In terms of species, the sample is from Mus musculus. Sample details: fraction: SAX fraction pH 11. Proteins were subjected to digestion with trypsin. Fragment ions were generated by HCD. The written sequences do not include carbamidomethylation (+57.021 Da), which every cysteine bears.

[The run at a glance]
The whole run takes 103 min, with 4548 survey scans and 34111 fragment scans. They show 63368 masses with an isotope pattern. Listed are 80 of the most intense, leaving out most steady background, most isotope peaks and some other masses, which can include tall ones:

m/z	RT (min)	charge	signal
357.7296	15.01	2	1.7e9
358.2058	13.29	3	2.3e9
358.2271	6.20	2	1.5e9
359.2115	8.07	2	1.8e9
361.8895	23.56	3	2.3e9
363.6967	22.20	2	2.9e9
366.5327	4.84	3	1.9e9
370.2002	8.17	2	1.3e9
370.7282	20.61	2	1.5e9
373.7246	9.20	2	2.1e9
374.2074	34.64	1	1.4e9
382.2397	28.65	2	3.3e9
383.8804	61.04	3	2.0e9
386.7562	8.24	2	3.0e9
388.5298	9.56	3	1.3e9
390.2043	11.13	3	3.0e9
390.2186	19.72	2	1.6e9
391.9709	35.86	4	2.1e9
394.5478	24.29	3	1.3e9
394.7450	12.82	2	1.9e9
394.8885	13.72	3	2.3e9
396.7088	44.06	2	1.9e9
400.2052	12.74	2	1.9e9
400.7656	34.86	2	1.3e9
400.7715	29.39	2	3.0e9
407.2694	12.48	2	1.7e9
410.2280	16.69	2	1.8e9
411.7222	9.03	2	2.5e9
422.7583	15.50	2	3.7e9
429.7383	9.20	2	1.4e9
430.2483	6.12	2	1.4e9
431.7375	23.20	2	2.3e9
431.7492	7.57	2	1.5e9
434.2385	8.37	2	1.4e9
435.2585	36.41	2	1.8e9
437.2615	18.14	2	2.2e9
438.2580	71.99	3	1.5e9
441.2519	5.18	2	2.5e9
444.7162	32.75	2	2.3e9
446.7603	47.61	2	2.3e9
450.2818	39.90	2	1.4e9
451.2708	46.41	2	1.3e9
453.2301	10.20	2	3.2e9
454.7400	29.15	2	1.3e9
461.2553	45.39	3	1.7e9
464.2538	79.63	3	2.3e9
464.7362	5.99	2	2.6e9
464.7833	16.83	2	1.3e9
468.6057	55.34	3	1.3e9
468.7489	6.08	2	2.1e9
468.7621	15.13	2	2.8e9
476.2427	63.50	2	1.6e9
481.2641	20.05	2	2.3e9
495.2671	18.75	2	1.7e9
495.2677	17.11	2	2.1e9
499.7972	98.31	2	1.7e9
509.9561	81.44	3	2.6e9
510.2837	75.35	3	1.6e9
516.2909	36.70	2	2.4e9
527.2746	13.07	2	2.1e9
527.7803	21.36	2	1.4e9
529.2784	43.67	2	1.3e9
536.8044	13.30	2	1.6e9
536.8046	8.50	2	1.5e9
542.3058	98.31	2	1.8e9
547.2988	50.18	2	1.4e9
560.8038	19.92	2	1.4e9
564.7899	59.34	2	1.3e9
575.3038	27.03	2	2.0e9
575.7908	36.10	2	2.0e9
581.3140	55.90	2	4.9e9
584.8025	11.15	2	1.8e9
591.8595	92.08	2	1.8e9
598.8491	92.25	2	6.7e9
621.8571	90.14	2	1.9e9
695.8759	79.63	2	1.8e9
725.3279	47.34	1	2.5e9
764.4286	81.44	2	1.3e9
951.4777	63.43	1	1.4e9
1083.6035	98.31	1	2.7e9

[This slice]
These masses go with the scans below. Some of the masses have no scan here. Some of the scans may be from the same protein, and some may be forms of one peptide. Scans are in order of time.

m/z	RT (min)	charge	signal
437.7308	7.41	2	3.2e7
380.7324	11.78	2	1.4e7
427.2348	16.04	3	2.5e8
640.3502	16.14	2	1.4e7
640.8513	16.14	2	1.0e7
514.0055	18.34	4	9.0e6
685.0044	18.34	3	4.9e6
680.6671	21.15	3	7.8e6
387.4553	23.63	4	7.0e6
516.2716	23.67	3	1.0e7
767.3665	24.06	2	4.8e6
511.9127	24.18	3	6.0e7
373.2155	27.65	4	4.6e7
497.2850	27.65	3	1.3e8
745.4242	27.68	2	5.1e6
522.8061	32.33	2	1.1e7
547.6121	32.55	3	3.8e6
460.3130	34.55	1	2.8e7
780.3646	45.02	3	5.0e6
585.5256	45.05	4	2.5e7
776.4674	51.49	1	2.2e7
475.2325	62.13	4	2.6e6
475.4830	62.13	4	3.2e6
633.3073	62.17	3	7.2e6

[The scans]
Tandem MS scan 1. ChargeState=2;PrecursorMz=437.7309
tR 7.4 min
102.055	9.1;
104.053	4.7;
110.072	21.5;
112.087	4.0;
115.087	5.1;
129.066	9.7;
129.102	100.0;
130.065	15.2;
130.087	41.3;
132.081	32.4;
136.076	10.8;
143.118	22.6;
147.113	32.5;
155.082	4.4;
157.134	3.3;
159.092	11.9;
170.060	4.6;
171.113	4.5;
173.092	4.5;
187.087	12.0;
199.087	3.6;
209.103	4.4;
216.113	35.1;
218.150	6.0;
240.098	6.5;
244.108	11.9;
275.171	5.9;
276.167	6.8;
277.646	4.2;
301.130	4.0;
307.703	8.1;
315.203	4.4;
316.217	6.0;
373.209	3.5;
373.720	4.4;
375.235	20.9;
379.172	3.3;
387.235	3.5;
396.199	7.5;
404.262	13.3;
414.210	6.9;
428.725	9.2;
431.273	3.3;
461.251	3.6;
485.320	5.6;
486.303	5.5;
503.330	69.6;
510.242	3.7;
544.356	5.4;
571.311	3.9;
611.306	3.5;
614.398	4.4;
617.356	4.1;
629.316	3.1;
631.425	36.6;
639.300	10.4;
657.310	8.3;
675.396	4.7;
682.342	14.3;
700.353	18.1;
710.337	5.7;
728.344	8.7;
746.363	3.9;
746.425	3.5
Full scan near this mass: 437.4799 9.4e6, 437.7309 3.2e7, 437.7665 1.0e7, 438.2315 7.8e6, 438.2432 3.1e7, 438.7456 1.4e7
Candidates, best first:
1. EQRWGAK (prob. 0.99)
Source protein: Src substrate cortactin (Cttn, Q60598) (or a close relative)
Ions assigned: 102.055 is a1, 112.087 is Imm-R-NH3, 129.102 is y1-H2O, 130.087 is y1-NH3, 147.113 is y1, 159.092 is Imm-W, 218.150 is y2, 240.098 is b2-H2O, 275.171 is y3, 373.209 is y6++, 396.199 is b3-H2O, 414.210 is b3, 428.725 is precursor-H2O++, 461.251 is y4, 617.356 is y5, 629.316 is a5, 639.300 is b5-H2O, 657.310 is b5, 700.353 is a6, 710.337 is b6-H2O, 728.344 is b6

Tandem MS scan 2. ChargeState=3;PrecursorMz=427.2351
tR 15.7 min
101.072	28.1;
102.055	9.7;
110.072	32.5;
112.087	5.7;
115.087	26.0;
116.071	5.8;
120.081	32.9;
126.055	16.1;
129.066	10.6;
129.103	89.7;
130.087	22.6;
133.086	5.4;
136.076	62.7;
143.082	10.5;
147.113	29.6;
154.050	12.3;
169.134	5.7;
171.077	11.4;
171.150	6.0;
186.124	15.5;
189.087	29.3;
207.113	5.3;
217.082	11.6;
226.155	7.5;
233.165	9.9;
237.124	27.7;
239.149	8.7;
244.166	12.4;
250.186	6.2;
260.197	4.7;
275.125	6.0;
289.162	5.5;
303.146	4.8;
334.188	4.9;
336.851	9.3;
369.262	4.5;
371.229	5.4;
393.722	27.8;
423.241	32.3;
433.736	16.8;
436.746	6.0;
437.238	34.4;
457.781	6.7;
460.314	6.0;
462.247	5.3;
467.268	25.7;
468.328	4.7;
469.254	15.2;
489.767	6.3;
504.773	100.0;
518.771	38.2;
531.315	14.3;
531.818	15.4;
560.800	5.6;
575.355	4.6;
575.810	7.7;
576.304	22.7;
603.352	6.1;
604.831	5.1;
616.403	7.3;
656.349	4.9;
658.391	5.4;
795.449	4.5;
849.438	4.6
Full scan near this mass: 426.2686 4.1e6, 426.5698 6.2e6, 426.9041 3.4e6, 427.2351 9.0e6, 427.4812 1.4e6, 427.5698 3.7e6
Candidates, best first:
1. AAYRAPRSYPK (prob. 0.99)
Source protein: Claudin-7 (Cldn7, Q9Z261)
Ions assigned: 112.087 is Imm-R-NH3, 115.087 is a2, 129.103 is y1-H2O, 130.087 is y1-NH3, 136.076 is Imm-Y, 143.082 is b2, 147.113 is y1, 226.155 is y2-H2O, 244.166 is y2, 393.722 is b7++, 437.238 is b8++, 462.247 is b4, 518.771 is b9++, 560.800 is y9-NH3++, 604.831 is y10++

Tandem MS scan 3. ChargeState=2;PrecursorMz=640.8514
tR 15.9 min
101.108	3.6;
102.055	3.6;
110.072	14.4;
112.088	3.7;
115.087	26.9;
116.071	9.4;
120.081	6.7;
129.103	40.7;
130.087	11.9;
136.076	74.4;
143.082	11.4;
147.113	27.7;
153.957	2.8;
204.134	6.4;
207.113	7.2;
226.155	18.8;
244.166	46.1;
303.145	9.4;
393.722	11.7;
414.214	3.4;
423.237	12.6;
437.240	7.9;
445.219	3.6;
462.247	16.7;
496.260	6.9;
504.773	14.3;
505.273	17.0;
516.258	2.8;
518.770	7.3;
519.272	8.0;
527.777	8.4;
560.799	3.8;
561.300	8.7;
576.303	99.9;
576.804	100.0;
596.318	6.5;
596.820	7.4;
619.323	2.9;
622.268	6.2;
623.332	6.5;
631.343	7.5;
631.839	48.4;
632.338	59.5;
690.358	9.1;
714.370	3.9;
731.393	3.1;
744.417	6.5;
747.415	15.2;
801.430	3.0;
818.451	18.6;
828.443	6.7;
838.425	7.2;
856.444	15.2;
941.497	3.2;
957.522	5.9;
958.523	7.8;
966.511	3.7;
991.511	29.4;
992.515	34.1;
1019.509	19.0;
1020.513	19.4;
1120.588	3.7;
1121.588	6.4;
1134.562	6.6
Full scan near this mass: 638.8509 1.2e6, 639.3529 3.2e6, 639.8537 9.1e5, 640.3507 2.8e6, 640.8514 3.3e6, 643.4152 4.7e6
Candidates, best first:
1. AAYRAPRSYPK via the M+1 peak (prob. 0.99)
Source protein: Claudin-7 (Cldn7, Q9Z261)
Ions assigned: 101.108 is Imm-K, 112.088 is Imm-R-NH3, 115.087 is a2, 129.103 is y1-H2O, 130.087 is y1-NH3, 136.076 is Imm-Y, 143.082 is b2, 147.113 is y1, 226.155 is y2-H2O, 244.166 is y2, 393.722 is b7++, 437.240 is b8++, 445.219 is b4-NH3, 462.247 is b4, 516.258 is b5-NH3, 518.770 is b9++, 519.272 is b9++ isotope, 560.799 is y9-NH3++, 561.300 is y9-NH3++ isotope, 596.318 is y10-NH3++, 596.820 is y10-NH3++ isotope, 631.343 is precursor-H2O++, 631.839 is precursor-NH3++, 632.338 is precursor-NH3++ isotope, 747.415 is y6, 801.430 is y7-NH3, 818.451 is y7, 856.444 is b8-NH3, 957.522 is y8-NH3, 958.523 is y8-NH3 isotope, 1019.509 is b9-NH3, 1020.513 is b9-NH3 isotope, 1120.588 is y9-NH3, 1121.588 is y9-NH3 isotope

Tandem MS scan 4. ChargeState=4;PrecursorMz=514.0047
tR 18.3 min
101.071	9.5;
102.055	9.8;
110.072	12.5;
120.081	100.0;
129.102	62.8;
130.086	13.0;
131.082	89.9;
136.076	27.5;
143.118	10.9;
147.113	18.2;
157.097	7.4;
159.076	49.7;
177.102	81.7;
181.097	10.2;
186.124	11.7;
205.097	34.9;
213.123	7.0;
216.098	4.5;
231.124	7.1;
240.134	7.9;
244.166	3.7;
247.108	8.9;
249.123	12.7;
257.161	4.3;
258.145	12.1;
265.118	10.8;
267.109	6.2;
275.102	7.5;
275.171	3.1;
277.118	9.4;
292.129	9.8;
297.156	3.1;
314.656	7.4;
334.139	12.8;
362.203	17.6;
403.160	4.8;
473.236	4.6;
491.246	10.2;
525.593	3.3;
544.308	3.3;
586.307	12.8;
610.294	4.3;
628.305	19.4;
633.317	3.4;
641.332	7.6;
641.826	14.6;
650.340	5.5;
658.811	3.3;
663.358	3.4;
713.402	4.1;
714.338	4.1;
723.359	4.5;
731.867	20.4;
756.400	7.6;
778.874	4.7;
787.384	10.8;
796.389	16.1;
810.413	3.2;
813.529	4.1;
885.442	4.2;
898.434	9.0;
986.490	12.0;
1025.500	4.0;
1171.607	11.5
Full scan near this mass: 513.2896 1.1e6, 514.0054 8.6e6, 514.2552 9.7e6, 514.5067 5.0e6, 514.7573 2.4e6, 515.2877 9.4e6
Candidates, best first:
1. SAVGFEYQGKTEKHESQK (prob. 0.99)
Source protein: Src substrate cortactin (Cttn, Q60598)
Ions assigned: 101.071 is Imm-Q, 102.055 is Imm-E, 110.072 is Imm-H, 120.081 is Imm-F, 129.102 is y1-H2O, 130.086 is y1-NH3, 131.082 is a2, 136.076 is Imm-Y, 147.113 is y1, 157.097 is int VG, 159.076 is b2, 177.102 is int GF-CO, 186.124 is int GK, 205.097 is int GF, 216.098 is int SQ, 240.134 is b3-H2O, 249.123 is int FE-CO, 257.161 is y2-H2O, 258.145 is b3, 267.109 is int HE, 275.171 is y2, 277.118 is int FE, 292.129 is int YQ, 297.156 is b4-H2O, 314.656 is y5++, 334.139 is int GFE, 362.203 is y3, 473.236 is y4-H2O, 491.246 is y4, 586.307 is y10++, 610.294 is y5-H2O, 628.305 is y5, 641.332 is y11-H2O++, 641.826 is y11-NH3++, 650.340 is y11++, 723.359 is y12-NH3++, 731.867 is y12++, 756.400 is y6, 787.384 is y13-H2O++, 796.389 is y13++, 885.442 is y7, 898.434 is y15++, 986.490 is y8, 1171.607 is y10

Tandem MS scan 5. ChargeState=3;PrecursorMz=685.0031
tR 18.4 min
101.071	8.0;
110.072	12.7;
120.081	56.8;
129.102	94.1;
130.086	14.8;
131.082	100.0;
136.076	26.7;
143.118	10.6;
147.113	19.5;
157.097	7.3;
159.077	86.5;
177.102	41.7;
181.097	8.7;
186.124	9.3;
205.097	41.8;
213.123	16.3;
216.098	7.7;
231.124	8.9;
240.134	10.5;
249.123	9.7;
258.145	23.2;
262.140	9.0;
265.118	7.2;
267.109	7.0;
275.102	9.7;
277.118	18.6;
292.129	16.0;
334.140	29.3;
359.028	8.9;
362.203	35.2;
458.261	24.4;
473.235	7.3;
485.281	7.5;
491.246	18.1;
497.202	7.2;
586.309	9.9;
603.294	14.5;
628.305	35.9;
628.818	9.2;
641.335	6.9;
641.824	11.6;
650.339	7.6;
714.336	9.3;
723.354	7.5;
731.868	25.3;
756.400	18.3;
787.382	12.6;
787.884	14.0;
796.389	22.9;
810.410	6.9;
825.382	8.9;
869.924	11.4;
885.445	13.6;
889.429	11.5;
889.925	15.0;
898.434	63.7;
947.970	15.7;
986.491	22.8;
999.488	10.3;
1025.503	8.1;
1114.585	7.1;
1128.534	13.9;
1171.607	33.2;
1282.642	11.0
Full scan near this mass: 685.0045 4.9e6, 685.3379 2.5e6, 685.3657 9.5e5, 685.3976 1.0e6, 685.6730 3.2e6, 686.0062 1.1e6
Same neutral mass as scan 4, at another charge and at about the same time. The peaks in common include scan 4's y7, y8, y10, y10++, y11++, y12++, y13++ and y15++.
Candidates, best first:
1. SAVGFEYQGKTEKHESQK (prob. 0.99)
Source protein: Src substrate cortactin (Cttn, Q60598)
Ions assigned: 101.071 is Imm-Q, 110.072 is Imm-H, 120.081 is Imm-F, 129.102 is y1-H2O, 130.086 is y1-NH3, 131.082 is a2, 136.076 is Imm-Y, 147.113 is y1, 157.097 is int VG, 159.077 is b2, 177.102 is int GF-CO, 186.124 is int GK, 205.097 is int GF, 216.098 is int SQ, 240.134 is b3-H2O, 249.123 is int FE-CO, 258.145 is b3, 267.109 is int HE, 277.118 is int FE, 292.129 is int YQ, 334.140 is int GFE, 362.203 is y3, 473.235 is y4-H2O, 491.246 is y4, 497.202 is int GFEY, 586.309 is y10++, 628.305 is y5, 641.335 is y11-H2O++, 641.824 is y11-NH3++, 650.339 is y11++, 723.354 is y12-NH3++, 731.868 is y12++, 756.400 is y6, 787.382 is y13-H2O++, 787.884 is y13-NH3++, 796.389 is y13++, 869.924 is y14++, 885.445 is y7, 889.429 is y15-H2O++, 889.925 is b16++, 898.434 is y15++, 947.970 is y16++, 986.491 is y8, 1114.585 is y9, 1171.607 is y10, 1282.642 is y11-NH3

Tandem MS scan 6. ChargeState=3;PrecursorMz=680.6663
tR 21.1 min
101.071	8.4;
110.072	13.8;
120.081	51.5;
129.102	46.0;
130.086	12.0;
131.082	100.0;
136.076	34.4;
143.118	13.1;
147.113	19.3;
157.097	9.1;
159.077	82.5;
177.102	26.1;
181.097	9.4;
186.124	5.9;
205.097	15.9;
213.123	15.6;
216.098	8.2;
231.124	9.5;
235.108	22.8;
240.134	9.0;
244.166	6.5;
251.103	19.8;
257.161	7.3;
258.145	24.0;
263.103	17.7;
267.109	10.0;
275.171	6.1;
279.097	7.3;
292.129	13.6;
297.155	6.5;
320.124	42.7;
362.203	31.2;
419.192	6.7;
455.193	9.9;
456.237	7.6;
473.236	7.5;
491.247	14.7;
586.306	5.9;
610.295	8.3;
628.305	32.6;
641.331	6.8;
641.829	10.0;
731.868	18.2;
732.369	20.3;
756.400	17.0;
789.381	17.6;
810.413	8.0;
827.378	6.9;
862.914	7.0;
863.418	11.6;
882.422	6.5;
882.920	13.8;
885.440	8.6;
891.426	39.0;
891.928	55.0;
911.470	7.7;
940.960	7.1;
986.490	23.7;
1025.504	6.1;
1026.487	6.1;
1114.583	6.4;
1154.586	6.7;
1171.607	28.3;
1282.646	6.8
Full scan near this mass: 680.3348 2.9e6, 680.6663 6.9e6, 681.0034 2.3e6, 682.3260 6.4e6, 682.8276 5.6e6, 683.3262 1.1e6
Candidates, best first:
1. SAVGFDYQGKTEKHESQK via the M+1 peak (prob. 0.99)
Source protein: Src substrate cortactin (Cttn, Q60598)
Ions assigned: 101.071 is Imm-Q, 110.072 is Imm-H, 120.081 is Imm-F, 129.102 is y1-H2O, 130.086 is y1-NH3, 131.082 is a2, 136.076 is Imm-Y, 147.113 is y1, 157.097 is int VG, 159.077 is b2, 177.102 is int GF-CO, 186.124 is int GK, 205.097 is int GF, 216.098 is int SQ, 235.108 is int FD-CO, 240.134 is b3-H2O, 251.103 is int DY-CO, 257.161 is y2-H2O, 258.145 is b3, 263.103 is int FD, 267.109 is int HE, 275.171 is y2, 279.097 is int DY, 292.129 is int YQ, 297.155 is b4-H2O, 320.124 is int GFD, 362.203 is y3, 419.192 is int VGFD, 473.236 is y4-H2O, 491.247 is y4, 586.306 is y10++, 610.295 is y5-H2O, 628.305 is y5, 641.331 is y11-H2O++, 641.829 is y11-NH3++, 731.868 is y12++, 732.369 is y12++ isotope, 756.400 is y6, 789.381 is y13++, 862.914 is y14++, 863.418 is y14++ isotope, 882.422 is y15-H2O++, 882.920 is b16++, 885.440 is y7, 891.426 is y15++, 891.928 is y15++ isotope, 940.960 is y16++, 986.490 is y8, 1114.583 is y9, 1154.586 is y10-NH3, 1171.607 is y10, 1282.646 is y11-NH3

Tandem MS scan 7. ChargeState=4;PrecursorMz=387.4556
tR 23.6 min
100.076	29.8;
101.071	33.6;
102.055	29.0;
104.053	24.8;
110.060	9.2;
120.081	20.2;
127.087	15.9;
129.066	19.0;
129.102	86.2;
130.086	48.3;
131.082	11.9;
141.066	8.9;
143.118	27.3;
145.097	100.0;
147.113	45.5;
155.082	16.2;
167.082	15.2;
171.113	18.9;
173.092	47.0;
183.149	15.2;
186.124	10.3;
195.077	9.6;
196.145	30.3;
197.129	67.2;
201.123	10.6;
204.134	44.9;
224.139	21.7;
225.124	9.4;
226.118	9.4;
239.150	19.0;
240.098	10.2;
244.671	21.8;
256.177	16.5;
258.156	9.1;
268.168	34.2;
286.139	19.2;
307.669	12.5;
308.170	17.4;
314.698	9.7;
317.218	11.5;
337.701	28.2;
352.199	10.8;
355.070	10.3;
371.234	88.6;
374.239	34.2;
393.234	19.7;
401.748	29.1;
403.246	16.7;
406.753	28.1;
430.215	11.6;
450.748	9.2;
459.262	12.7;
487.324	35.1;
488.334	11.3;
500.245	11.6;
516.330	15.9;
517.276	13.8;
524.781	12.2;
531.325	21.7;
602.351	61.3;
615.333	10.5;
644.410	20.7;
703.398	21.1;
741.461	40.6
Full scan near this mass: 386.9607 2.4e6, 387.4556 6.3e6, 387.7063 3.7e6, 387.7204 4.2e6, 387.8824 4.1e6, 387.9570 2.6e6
Candidates, best first:
1. QLQEMDERRTIK (prob. 0.90)
Source protein: Formin-binding protein 1-like (Fnbp1l, Q8K012)
Ions assigned: 101.071 is a1, 102.055 is Imm-E, 104.053 is Imm-M, 129.102 is y1-H2O, 130.086 is y1-NH3, 147.113 is y1, 224.139 is b2-H2O, 225.124 is b2-NH3, 268.168 is y6+++, 352.199 is b3-H2O, 393.234 is y6-NH3++, 401.748 is y6++, 450.748 is y7-NH3++, 459.262 is y7++, 524.781 is y8++

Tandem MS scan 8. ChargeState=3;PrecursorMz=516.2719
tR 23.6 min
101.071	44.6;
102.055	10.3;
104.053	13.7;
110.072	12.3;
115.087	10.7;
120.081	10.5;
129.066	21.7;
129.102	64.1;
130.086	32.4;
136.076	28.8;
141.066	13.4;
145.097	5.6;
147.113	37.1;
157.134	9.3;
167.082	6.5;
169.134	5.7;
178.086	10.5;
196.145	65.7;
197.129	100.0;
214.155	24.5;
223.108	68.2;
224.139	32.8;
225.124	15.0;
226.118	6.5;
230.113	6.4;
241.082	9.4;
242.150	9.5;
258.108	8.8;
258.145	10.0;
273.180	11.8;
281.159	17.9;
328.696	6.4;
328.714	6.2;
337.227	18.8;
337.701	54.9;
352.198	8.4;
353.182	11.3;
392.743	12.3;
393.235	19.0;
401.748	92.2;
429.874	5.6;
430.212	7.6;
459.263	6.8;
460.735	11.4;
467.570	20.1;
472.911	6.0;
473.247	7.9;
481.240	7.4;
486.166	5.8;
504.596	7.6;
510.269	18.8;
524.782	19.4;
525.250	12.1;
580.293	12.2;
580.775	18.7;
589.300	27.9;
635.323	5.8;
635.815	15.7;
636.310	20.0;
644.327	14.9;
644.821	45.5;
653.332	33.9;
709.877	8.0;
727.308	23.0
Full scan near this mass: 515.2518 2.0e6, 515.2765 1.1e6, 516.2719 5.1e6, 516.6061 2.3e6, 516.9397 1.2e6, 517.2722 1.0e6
Same neutral mass as scan 7, at another charge and at about the same time. The peaks in common include that scan's y1, y6++, y7++ and y8++.
Candidates, best first:
1. QLQEMDERRTIK (prob. 0.99)
Source protein: Formin-binding protein 1-like (Fnbp1l, Q8K012)
Ions assigned: 101.071 is a1, 102.055 is Imm-E, 104.053 is Imm-M, 129.102 is y1-H2O, 130.086 is y1-NH3, 147.113 is y1, 214.155 is a2, 224.139 is b2-H2O, 225.124 is b2-NH3, 230.113 is int QE-CO, 242.150 is b2, 258.108 is int QE, 328.714 is y5-NH3++, 337.227 is y5++, 352.198 is b3-H2O, 353.182 is b3-NH3, 392.743 is y6-H2O++, 393.235 is y6-NH3++, 401.748 is y6++, 459.263 is y7++, 481.240 is b4-H2O, 510.269 is precursor-H2O+++, 524.782 is y8++, 580.293 is y9-H2O++, 589.300 is y9++, 644.327 is y10-H2O++, 644.821 is y10-NH3++, 653.332 is y10++, 709.877 is y11++, 727.308 is b6-H2O

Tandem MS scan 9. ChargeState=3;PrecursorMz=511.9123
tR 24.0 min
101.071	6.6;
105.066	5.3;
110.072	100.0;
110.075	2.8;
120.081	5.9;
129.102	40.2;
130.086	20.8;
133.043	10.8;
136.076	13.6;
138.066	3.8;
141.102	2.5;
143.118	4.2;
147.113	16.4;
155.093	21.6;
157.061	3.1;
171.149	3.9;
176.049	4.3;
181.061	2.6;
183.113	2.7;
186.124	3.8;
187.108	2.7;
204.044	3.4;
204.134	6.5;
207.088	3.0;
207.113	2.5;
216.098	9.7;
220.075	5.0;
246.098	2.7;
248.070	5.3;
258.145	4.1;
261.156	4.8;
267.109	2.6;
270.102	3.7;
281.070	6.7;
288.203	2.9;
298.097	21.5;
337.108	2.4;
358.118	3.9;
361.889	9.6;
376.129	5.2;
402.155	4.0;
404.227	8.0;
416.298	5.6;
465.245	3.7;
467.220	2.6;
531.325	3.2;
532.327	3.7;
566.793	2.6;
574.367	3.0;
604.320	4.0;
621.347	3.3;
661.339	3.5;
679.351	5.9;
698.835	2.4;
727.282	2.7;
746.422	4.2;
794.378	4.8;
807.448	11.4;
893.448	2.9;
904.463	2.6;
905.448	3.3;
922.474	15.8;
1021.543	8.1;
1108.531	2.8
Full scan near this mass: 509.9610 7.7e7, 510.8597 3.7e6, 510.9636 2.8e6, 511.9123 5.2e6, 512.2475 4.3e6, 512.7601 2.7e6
Candidates, best first:
1. HCSQVDSVRGFGGK (prob. 0.99)
Source protein: Src substrate cortactin (Cttn, Q60598)
Ions assigned: 101.071 is Imm-Q, 110.072 is Imm-H, 120.081 is Imm-F, 129.102 is y1-H2O, 130.086 is y1-NH3, 133.043 is Imm-C(cam), 147.113 is y1, 186.124 is y2-H2O, 187.108 is y2-NH3, 204.134 is y2, 216.098 is int SQ, 220.075 is int CS-CO, 248.070 is int CS, 261.156 is y3, 270.102 is a2, 298.097 is b2, 358.118 is int CSQ-H2O, 376.129 is int CSQ, 404.227 is y8++, 465.245 is y5, 566.793 is y11-NH3++, 604.320 is y6-NH3, 621.347 is y6, 698.835 is y13++, 727.282 is b6, 807.448 is y8, 904.463 is y9-H2O, 905.448 is y9-NH3, 922.474 is y9, 1021.543 is y10

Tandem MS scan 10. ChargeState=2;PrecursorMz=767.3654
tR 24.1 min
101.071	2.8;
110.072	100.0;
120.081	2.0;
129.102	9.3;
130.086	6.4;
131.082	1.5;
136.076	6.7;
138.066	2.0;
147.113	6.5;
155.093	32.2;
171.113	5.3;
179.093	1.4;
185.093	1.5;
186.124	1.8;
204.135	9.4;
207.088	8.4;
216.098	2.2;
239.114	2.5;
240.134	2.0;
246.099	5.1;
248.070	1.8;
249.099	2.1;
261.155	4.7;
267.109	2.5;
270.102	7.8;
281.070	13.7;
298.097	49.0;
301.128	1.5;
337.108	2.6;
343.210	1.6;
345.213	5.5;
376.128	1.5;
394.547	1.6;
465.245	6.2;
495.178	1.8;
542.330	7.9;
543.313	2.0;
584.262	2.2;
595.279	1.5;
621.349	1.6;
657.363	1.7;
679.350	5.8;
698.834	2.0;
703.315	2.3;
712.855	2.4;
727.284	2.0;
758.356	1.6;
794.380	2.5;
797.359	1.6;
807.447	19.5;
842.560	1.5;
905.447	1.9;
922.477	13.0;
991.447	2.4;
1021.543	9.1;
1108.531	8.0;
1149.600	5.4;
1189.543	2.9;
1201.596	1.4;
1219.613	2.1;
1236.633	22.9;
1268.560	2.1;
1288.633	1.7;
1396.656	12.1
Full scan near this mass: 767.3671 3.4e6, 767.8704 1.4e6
Same neutral mass as scan 9, in a different charge state and at about the same time. Recurring here: scan 9's y2, y3, y5, y6, y8, y9, y10 and y13++.
Candidates, best first:
1. HCSQVDSVRGFGGK (prob. 0.99)
Source protein: Src substrate cortactin (Cttn, Q60598)
Ions assigned: 101.071 is Imm-Q, 110.072 is Imm-H, 120.081 is Imm-F, 129.102 is y1-H2O, 130.086 is y1-NH3, 147.113 is y1, 186.124 is y2-H2O, 204.135 is y2, 216.098 is int SQ, 248.070 is int CS, 261.155 is y3, 270.102 is a2, 298.097 is b2, 343.210 is int SVR, 376.128 is int CSQ, 465.245 is y5, 495.178 is b4-H2O, 621.349 is y6, 698.834 is y13++, 727.284 is b6, 758.356 is precursor-H2O++, 807.447 is y8, 905.447 is y9-NH3, 922.477 is y9, 1021.543 is y10, 1149.600 is y11, 1219.613 is y12-NH3, 1236.633 is y12, 1396.656 is y13

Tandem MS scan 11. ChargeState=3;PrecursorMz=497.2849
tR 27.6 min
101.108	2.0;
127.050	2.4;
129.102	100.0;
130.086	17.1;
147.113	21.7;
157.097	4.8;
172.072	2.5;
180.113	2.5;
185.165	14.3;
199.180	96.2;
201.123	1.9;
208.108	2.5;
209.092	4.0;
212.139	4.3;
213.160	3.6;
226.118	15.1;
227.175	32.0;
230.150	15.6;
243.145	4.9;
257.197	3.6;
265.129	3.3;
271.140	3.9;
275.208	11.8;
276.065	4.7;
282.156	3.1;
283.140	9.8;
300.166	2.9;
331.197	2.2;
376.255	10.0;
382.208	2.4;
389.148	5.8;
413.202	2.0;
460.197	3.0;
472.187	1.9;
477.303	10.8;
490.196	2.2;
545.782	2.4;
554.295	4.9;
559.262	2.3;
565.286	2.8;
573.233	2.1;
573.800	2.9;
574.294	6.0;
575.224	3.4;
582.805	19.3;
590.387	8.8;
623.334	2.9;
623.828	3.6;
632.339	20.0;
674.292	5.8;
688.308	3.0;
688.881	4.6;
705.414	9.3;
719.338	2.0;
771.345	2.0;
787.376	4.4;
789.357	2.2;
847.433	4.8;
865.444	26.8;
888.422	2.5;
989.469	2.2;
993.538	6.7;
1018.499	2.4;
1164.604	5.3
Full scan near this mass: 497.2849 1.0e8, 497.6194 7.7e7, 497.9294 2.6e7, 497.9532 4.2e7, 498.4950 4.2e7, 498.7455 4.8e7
Candidates, best first:
1. LLVGNKCDLTTKK (prob. 0.99)
Source protein: Ras-related protein Rab-1A (Rab1a, P62821)
Ions assigned: 101.108 is Imm-K, 129.102 is y1-H2O, 130.086 is y1-NH3, 147.113 is y1, 157.097 is int VG, 172.072 is int GN, 185.165 is int LV-CO, 199.180 is a2, 213.160 is int LV, 227.175 is b2, 230.150 is y4-H2O++, 243.145 is int NK, 257.197 is y2-H2O, 271.140 is int VGN, 275.208 is y2, 276.065 is int CD, 300.166 is int GNK, 331.197 is int TTK, 376.255 is y3, 389.148 is int CDL, 460.197 is int GNKC, 477.303 is y4, 490.196 is int CDLT, 545.782 is y9-NH3++, 554.295 is y9++, 573.800 is y10-H2O++, 574.294 is y10-NH3++, 582.805 is y10++, 590.387 is y5, 623.334 is y11-H2O++, 623.828 is y11-NH3++, 632.339 is y11++, 688.881 is y12++, 705.414 is y6, 847.433 is y7-H2O, 865.444 is y7, 993.538 is y8, 1164.604 is y10

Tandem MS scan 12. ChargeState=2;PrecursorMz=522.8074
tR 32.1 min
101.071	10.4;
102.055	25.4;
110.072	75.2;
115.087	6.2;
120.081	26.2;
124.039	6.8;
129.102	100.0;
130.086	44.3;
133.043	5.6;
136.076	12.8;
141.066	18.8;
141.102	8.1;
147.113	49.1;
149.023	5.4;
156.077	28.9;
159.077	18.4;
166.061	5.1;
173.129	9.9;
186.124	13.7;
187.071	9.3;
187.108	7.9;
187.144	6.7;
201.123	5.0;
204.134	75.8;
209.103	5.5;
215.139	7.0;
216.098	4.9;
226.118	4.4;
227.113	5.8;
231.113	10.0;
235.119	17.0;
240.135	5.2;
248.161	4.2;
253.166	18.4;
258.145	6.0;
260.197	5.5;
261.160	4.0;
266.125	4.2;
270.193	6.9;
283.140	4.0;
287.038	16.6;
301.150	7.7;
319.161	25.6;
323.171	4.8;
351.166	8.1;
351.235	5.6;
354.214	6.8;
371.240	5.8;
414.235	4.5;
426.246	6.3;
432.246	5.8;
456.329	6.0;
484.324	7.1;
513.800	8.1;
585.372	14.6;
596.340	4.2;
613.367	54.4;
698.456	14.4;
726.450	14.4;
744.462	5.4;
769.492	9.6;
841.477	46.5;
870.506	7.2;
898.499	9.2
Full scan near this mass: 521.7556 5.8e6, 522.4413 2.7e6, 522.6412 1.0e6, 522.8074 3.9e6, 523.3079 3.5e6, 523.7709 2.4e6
Candidates, best first:
1. IRTIELDGK (prob. 0.99)
Source protein: Ras-related protein Rab-1A (Rab1a, P62821) (or a close relative)
Ions assigned: 102.055 is Imm-E, 129.102 is y1-H2O, 130.086 is y1-NH3, 147.113 is y1, 186.124 is y2-H2O, 187.108 is y2-NH3, 187.144 is int TI-CO, 204.134 is y2, 215.139 is int TI, 253.166 is b2-NH3, 270.193 is b2, 301.150 is y3-H2O, 319.161 is y3, 354.214 is b3-NH3, 371.240 is b3, 414.235 is y4-H2O, 432.246 is y4, 456.329 is a4, 484.324 is b4, 513.800 is precursor-H2O++, 585.372 is a5, 596.340 is b5-NH3, 613.367 is b5, 698.456 is a6, 726.450 is b6, 841.477 is b7, 870.506 is a8, 898.499 is b8

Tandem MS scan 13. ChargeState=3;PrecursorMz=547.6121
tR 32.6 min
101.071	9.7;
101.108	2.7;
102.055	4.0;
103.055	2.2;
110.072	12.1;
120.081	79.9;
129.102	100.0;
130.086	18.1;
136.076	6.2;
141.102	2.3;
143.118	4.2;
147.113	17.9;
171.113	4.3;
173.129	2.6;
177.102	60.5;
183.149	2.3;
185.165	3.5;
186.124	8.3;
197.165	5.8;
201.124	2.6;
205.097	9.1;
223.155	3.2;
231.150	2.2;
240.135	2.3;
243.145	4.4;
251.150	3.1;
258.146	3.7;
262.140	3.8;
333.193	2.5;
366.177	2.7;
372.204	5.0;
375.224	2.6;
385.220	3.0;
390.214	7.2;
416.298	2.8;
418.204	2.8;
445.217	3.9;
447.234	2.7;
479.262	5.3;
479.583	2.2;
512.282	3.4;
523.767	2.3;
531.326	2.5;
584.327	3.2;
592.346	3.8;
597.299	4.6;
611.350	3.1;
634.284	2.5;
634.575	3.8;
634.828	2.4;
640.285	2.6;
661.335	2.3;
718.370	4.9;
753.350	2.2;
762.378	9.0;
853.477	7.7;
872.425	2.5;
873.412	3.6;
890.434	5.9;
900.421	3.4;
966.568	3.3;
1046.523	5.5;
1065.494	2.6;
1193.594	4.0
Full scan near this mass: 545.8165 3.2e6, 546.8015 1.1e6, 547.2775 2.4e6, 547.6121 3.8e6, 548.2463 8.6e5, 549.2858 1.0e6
Candidates, best first:
1. GFGGKFGVQTDRQDK via the M+1 peak (prob. 0.99)
Source protein: Src substrate cortactin (Cttn, Q60598)
Ions assigned: 101.071 is Imm-Q, 101.108 is Imm-K, 120.081 is Imm-F, 129.102 is y1-H2O, 130.086 is y1-NH3, 147.113 is y1, 177.102 is a2, 186.124 is int GK, 205.097 is b2, 243.145 is int GGK, 262.140 is y2, 333.193 is int GKF, 390.214 is int FGGK, 447.234 is b5, 523.767 is y9++, 597.299 is y10++, 718.370 is y13++, 762.378 is y6, 872.425 is y7-H2O, 873.412 is y7-NH3, 890.434 is y7, 1046.523 is y9, 1193.594 is y10

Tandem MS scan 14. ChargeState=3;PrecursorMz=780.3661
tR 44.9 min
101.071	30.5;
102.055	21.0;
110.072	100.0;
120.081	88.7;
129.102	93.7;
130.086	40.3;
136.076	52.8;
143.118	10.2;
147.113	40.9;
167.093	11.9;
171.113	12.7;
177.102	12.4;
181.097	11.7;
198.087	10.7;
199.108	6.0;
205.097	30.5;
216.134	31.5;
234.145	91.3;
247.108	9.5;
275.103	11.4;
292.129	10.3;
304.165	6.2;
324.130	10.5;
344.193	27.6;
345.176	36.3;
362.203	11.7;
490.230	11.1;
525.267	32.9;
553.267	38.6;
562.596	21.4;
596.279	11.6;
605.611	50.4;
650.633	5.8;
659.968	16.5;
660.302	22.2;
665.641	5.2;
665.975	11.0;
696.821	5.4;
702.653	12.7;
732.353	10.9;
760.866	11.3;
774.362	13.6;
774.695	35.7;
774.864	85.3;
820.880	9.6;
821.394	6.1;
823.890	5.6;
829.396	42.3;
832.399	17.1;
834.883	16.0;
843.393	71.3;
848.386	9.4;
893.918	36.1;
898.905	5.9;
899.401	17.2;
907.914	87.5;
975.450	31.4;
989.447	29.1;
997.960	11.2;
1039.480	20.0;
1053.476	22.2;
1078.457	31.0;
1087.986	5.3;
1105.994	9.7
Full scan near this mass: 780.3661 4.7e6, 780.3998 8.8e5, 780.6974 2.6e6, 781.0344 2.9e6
Candidates, best first:
1. FGVEQDRMDRSAVGHEYQSK (prob. 0.99)
Source protein: Src substrate cortactin (Cttn, Q60598)
Ions assigned: 101.071 is Imm-Q, 102.055 is Imm-E, 110.072 is Imm-H, 120.081 is Imm-F, 129.102 is y1-H2O, 130.086 is y1-NH3, 136.076 is Imm-Y, 143.118 is int AV-CO, 147.113 is y1, 171.113 is int AV, 177.102 is a2, 205.097 is b2, 216.134 is y2-H2O, 234.145 is y2, 292.129 is int YQ, 304.165 is b3, 324.130 is int GHE, 344.193 is y3-H2O, 345.176 is y3-NH3, 362.203 is y3, 525.267 is y4, 553.267 is y10++, 696.821 is b12++, 774.362 is precursor-H2O+++, 774.695 is precursor-NH3+++, 774.864 is b14++, 823.890 is y14-NH3++, 832.399 is b7, 834.883 is b15-NH3++, 843.393 is b15++, 848.386 is y7, 898.905 is b16-H2O++, 899.401 is b16-NH3++, 907.914 is b16++, 989.447 is b17++, 1053.476 is b18++, 1078.457 is b9, 1087.986 is b19-H2O++

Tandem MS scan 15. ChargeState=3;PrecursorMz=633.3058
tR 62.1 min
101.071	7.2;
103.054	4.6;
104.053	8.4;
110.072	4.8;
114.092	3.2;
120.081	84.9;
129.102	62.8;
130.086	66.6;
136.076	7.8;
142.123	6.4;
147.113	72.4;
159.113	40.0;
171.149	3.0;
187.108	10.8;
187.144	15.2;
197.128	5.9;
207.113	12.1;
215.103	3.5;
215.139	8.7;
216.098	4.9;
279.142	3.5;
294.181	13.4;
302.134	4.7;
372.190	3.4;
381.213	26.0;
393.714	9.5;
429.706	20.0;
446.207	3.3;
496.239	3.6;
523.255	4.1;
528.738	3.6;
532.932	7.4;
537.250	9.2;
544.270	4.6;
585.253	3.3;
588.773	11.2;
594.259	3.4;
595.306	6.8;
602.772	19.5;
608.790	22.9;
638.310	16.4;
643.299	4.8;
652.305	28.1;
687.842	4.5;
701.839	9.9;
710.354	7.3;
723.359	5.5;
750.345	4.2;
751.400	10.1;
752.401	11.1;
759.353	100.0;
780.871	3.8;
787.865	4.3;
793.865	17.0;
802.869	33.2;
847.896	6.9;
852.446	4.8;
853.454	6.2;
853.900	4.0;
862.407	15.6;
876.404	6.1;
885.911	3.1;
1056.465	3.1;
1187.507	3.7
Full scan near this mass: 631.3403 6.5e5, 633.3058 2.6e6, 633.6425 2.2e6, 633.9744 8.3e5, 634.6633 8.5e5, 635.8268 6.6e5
Candidates, best first:
1. SVDERRDSQMVVDSFK (prob. 0.99)
Source protein: Formin-binding protein 1-like (Fnbp1l, Q8K012)
Ions assigned: 101.071 is Imm-Q, 104.053 is Imm-M, 120.081 is Imm-F, 129.102 is y1-H2O, 130.086 is y1-NH3, 147.113 is y1, 159.113 is a2, 187.108 is b2, 215.103 is int VD, 216.098 is int SQ, 294.181 is y2, 302.134 is b3, 372.190 is b6++, 381.213 is y3, 429.706 is b7++, 446.207 is int SQMV, 496.239 is y4, 528.738 is b9-NH3++, 532.932 is y13+++, 537.250 is b9++, 594.259 is b10-NH3++, 595.306 is y5, 602.772 is b10++, 643.299 is b11-H2O++, 652.305 is b11++, 701.839 is b12++, 750.345 is b13-H2O++, 759.353 is b13++, 793.865 is b14-H2O++, 802.869 is b14++, 847.896 is y14-NH3++, 876.404 is b15++, 1056.465 is b9-NH3, 1187.507 is b10-NH3

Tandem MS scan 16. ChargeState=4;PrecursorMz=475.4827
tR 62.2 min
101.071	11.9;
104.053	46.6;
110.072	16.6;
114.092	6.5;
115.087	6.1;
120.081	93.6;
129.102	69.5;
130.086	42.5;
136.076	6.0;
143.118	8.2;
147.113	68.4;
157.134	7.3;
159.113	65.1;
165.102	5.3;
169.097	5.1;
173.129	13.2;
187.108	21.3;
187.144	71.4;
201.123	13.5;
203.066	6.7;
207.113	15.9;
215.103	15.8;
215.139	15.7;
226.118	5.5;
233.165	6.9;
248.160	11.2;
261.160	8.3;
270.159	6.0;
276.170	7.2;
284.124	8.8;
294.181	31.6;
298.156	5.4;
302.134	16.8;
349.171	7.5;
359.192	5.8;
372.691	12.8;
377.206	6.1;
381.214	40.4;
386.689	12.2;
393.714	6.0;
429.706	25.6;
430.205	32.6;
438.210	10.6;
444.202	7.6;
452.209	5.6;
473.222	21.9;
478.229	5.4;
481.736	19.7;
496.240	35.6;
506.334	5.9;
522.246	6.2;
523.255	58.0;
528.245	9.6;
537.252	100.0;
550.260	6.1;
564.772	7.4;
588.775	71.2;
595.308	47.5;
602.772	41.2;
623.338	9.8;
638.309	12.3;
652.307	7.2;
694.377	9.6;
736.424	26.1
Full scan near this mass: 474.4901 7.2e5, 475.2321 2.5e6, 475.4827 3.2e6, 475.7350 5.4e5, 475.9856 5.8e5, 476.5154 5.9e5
Candidates, best first:
1. SVDERRDSQMVVDSFK via the M+1 peak (prob. 0.99)
Source protein: Formin-binding protein 1-like (Fnbp1l, Q8K012)
Ions assigned: 101.071 is Imm-Q, 104.053 is Imm-M, 120.081 is Imm-F, 129.102 is y1-H2O, 130.086 is y1-NH3, 147.113 is y1, 159.113 is a2, 169.097 is b2-H2O, 187.108 is b2, 203.066 is int DS, 215.103 is int VD, 276.170 is y2-H2O, 284.124 is b3-H2O, 294.181 is y2, 298.156 is y5++, 302.134 is b3, 381.214 is y3, 429.706 is b7++, 430.205 is b7++ isotope, 473.222 is b8++, 478.229 is y4-H2O, 496.240 is y4, 528.245 is b9-H2O++, 537.252 is b9++, 595.308 is y5, 602.772 is b10++, 652.307 is b11++, 694.377 is y6

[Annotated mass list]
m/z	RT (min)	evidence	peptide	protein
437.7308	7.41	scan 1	EQRWGAK	Cttn (or a close relative)
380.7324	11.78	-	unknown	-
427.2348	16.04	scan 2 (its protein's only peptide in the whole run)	AAYRAPRSYPK	Cldn7 (rests on one peptide)
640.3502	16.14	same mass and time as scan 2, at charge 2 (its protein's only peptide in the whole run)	AAYRAPRSYPK	Cldn7 (rests on one peptide)
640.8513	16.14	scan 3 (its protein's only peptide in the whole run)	AAYRAPRSYPK via the M+1 peak	Cldn7 (rests on one peptide)
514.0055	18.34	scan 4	SAVGFEYQGKTEKHESQK	Cttn
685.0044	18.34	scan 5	SAVGFEYQGKTEKHESQK	Cttn
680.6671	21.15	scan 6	SAVGFDYQGKTEKHESQK via the M+1 peak	Cttn
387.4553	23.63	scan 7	QLQEMDERRTIK	Fnbp1l
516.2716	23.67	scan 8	QLQEMDERRTIK	Fnbp1l
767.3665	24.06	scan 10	HCSQVDSVRGFGGK	Cttn
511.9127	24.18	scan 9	HCSQVDSVRGFGGK	Cttn
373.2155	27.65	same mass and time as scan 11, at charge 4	LLVGNKCDLTTKK	Rab1a
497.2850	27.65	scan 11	LLVGNKCDLTTKK	Rab1a
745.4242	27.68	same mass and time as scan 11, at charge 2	LLVGNKCDLTTKK	Rab1a
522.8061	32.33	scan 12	IRTIELDGK	Rab1a (or a close relative)
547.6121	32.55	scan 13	GFGGKFGVQTDRQDK via the M+1 peak	Cttn
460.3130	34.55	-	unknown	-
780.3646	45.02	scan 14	FGVEQDRMDRSAVGHEYQSK	Cttn
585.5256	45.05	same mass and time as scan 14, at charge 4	FGVEQDRMDRSAVGHEYQSK	Cttn
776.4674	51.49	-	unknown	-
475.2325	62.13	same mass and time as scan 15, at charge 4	SVDERRDSQMVVDSFK	Fnbp1l
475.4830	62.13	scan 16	SVDERRDSQMVVDSFK via the M+1 peak	Fnbp1l
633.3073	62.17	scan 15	SVDERRDSQMVVDSFK	Fnbp1l

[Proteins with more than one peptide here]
- Scans 1, 4, 5, 6, 9, 10, 13 and 14: 6 peptides of Src substrate cortactin (Cttn, Q60598). These scans cover residues 36-42, 88-107, 111-124, 172-189, 209-226 and 231-245 of its 546 residues. 1 of the peptides could also come from a close relative.
- Scans 7, 8, 15 and 16: 2 peptides of Formin-binding protein 1-like (Fnbp1l, Q8K012). These scans cover residues 214-225 and 257-272 of its 605 residues.
- Scans 11 and 12: 2 peptides of Ras-related protein Rab-1A (Rab1a, P62821). These scans cover residues 50-58 and 120-132 of its 205 residues. 1 of the peptides could also come from a close relative.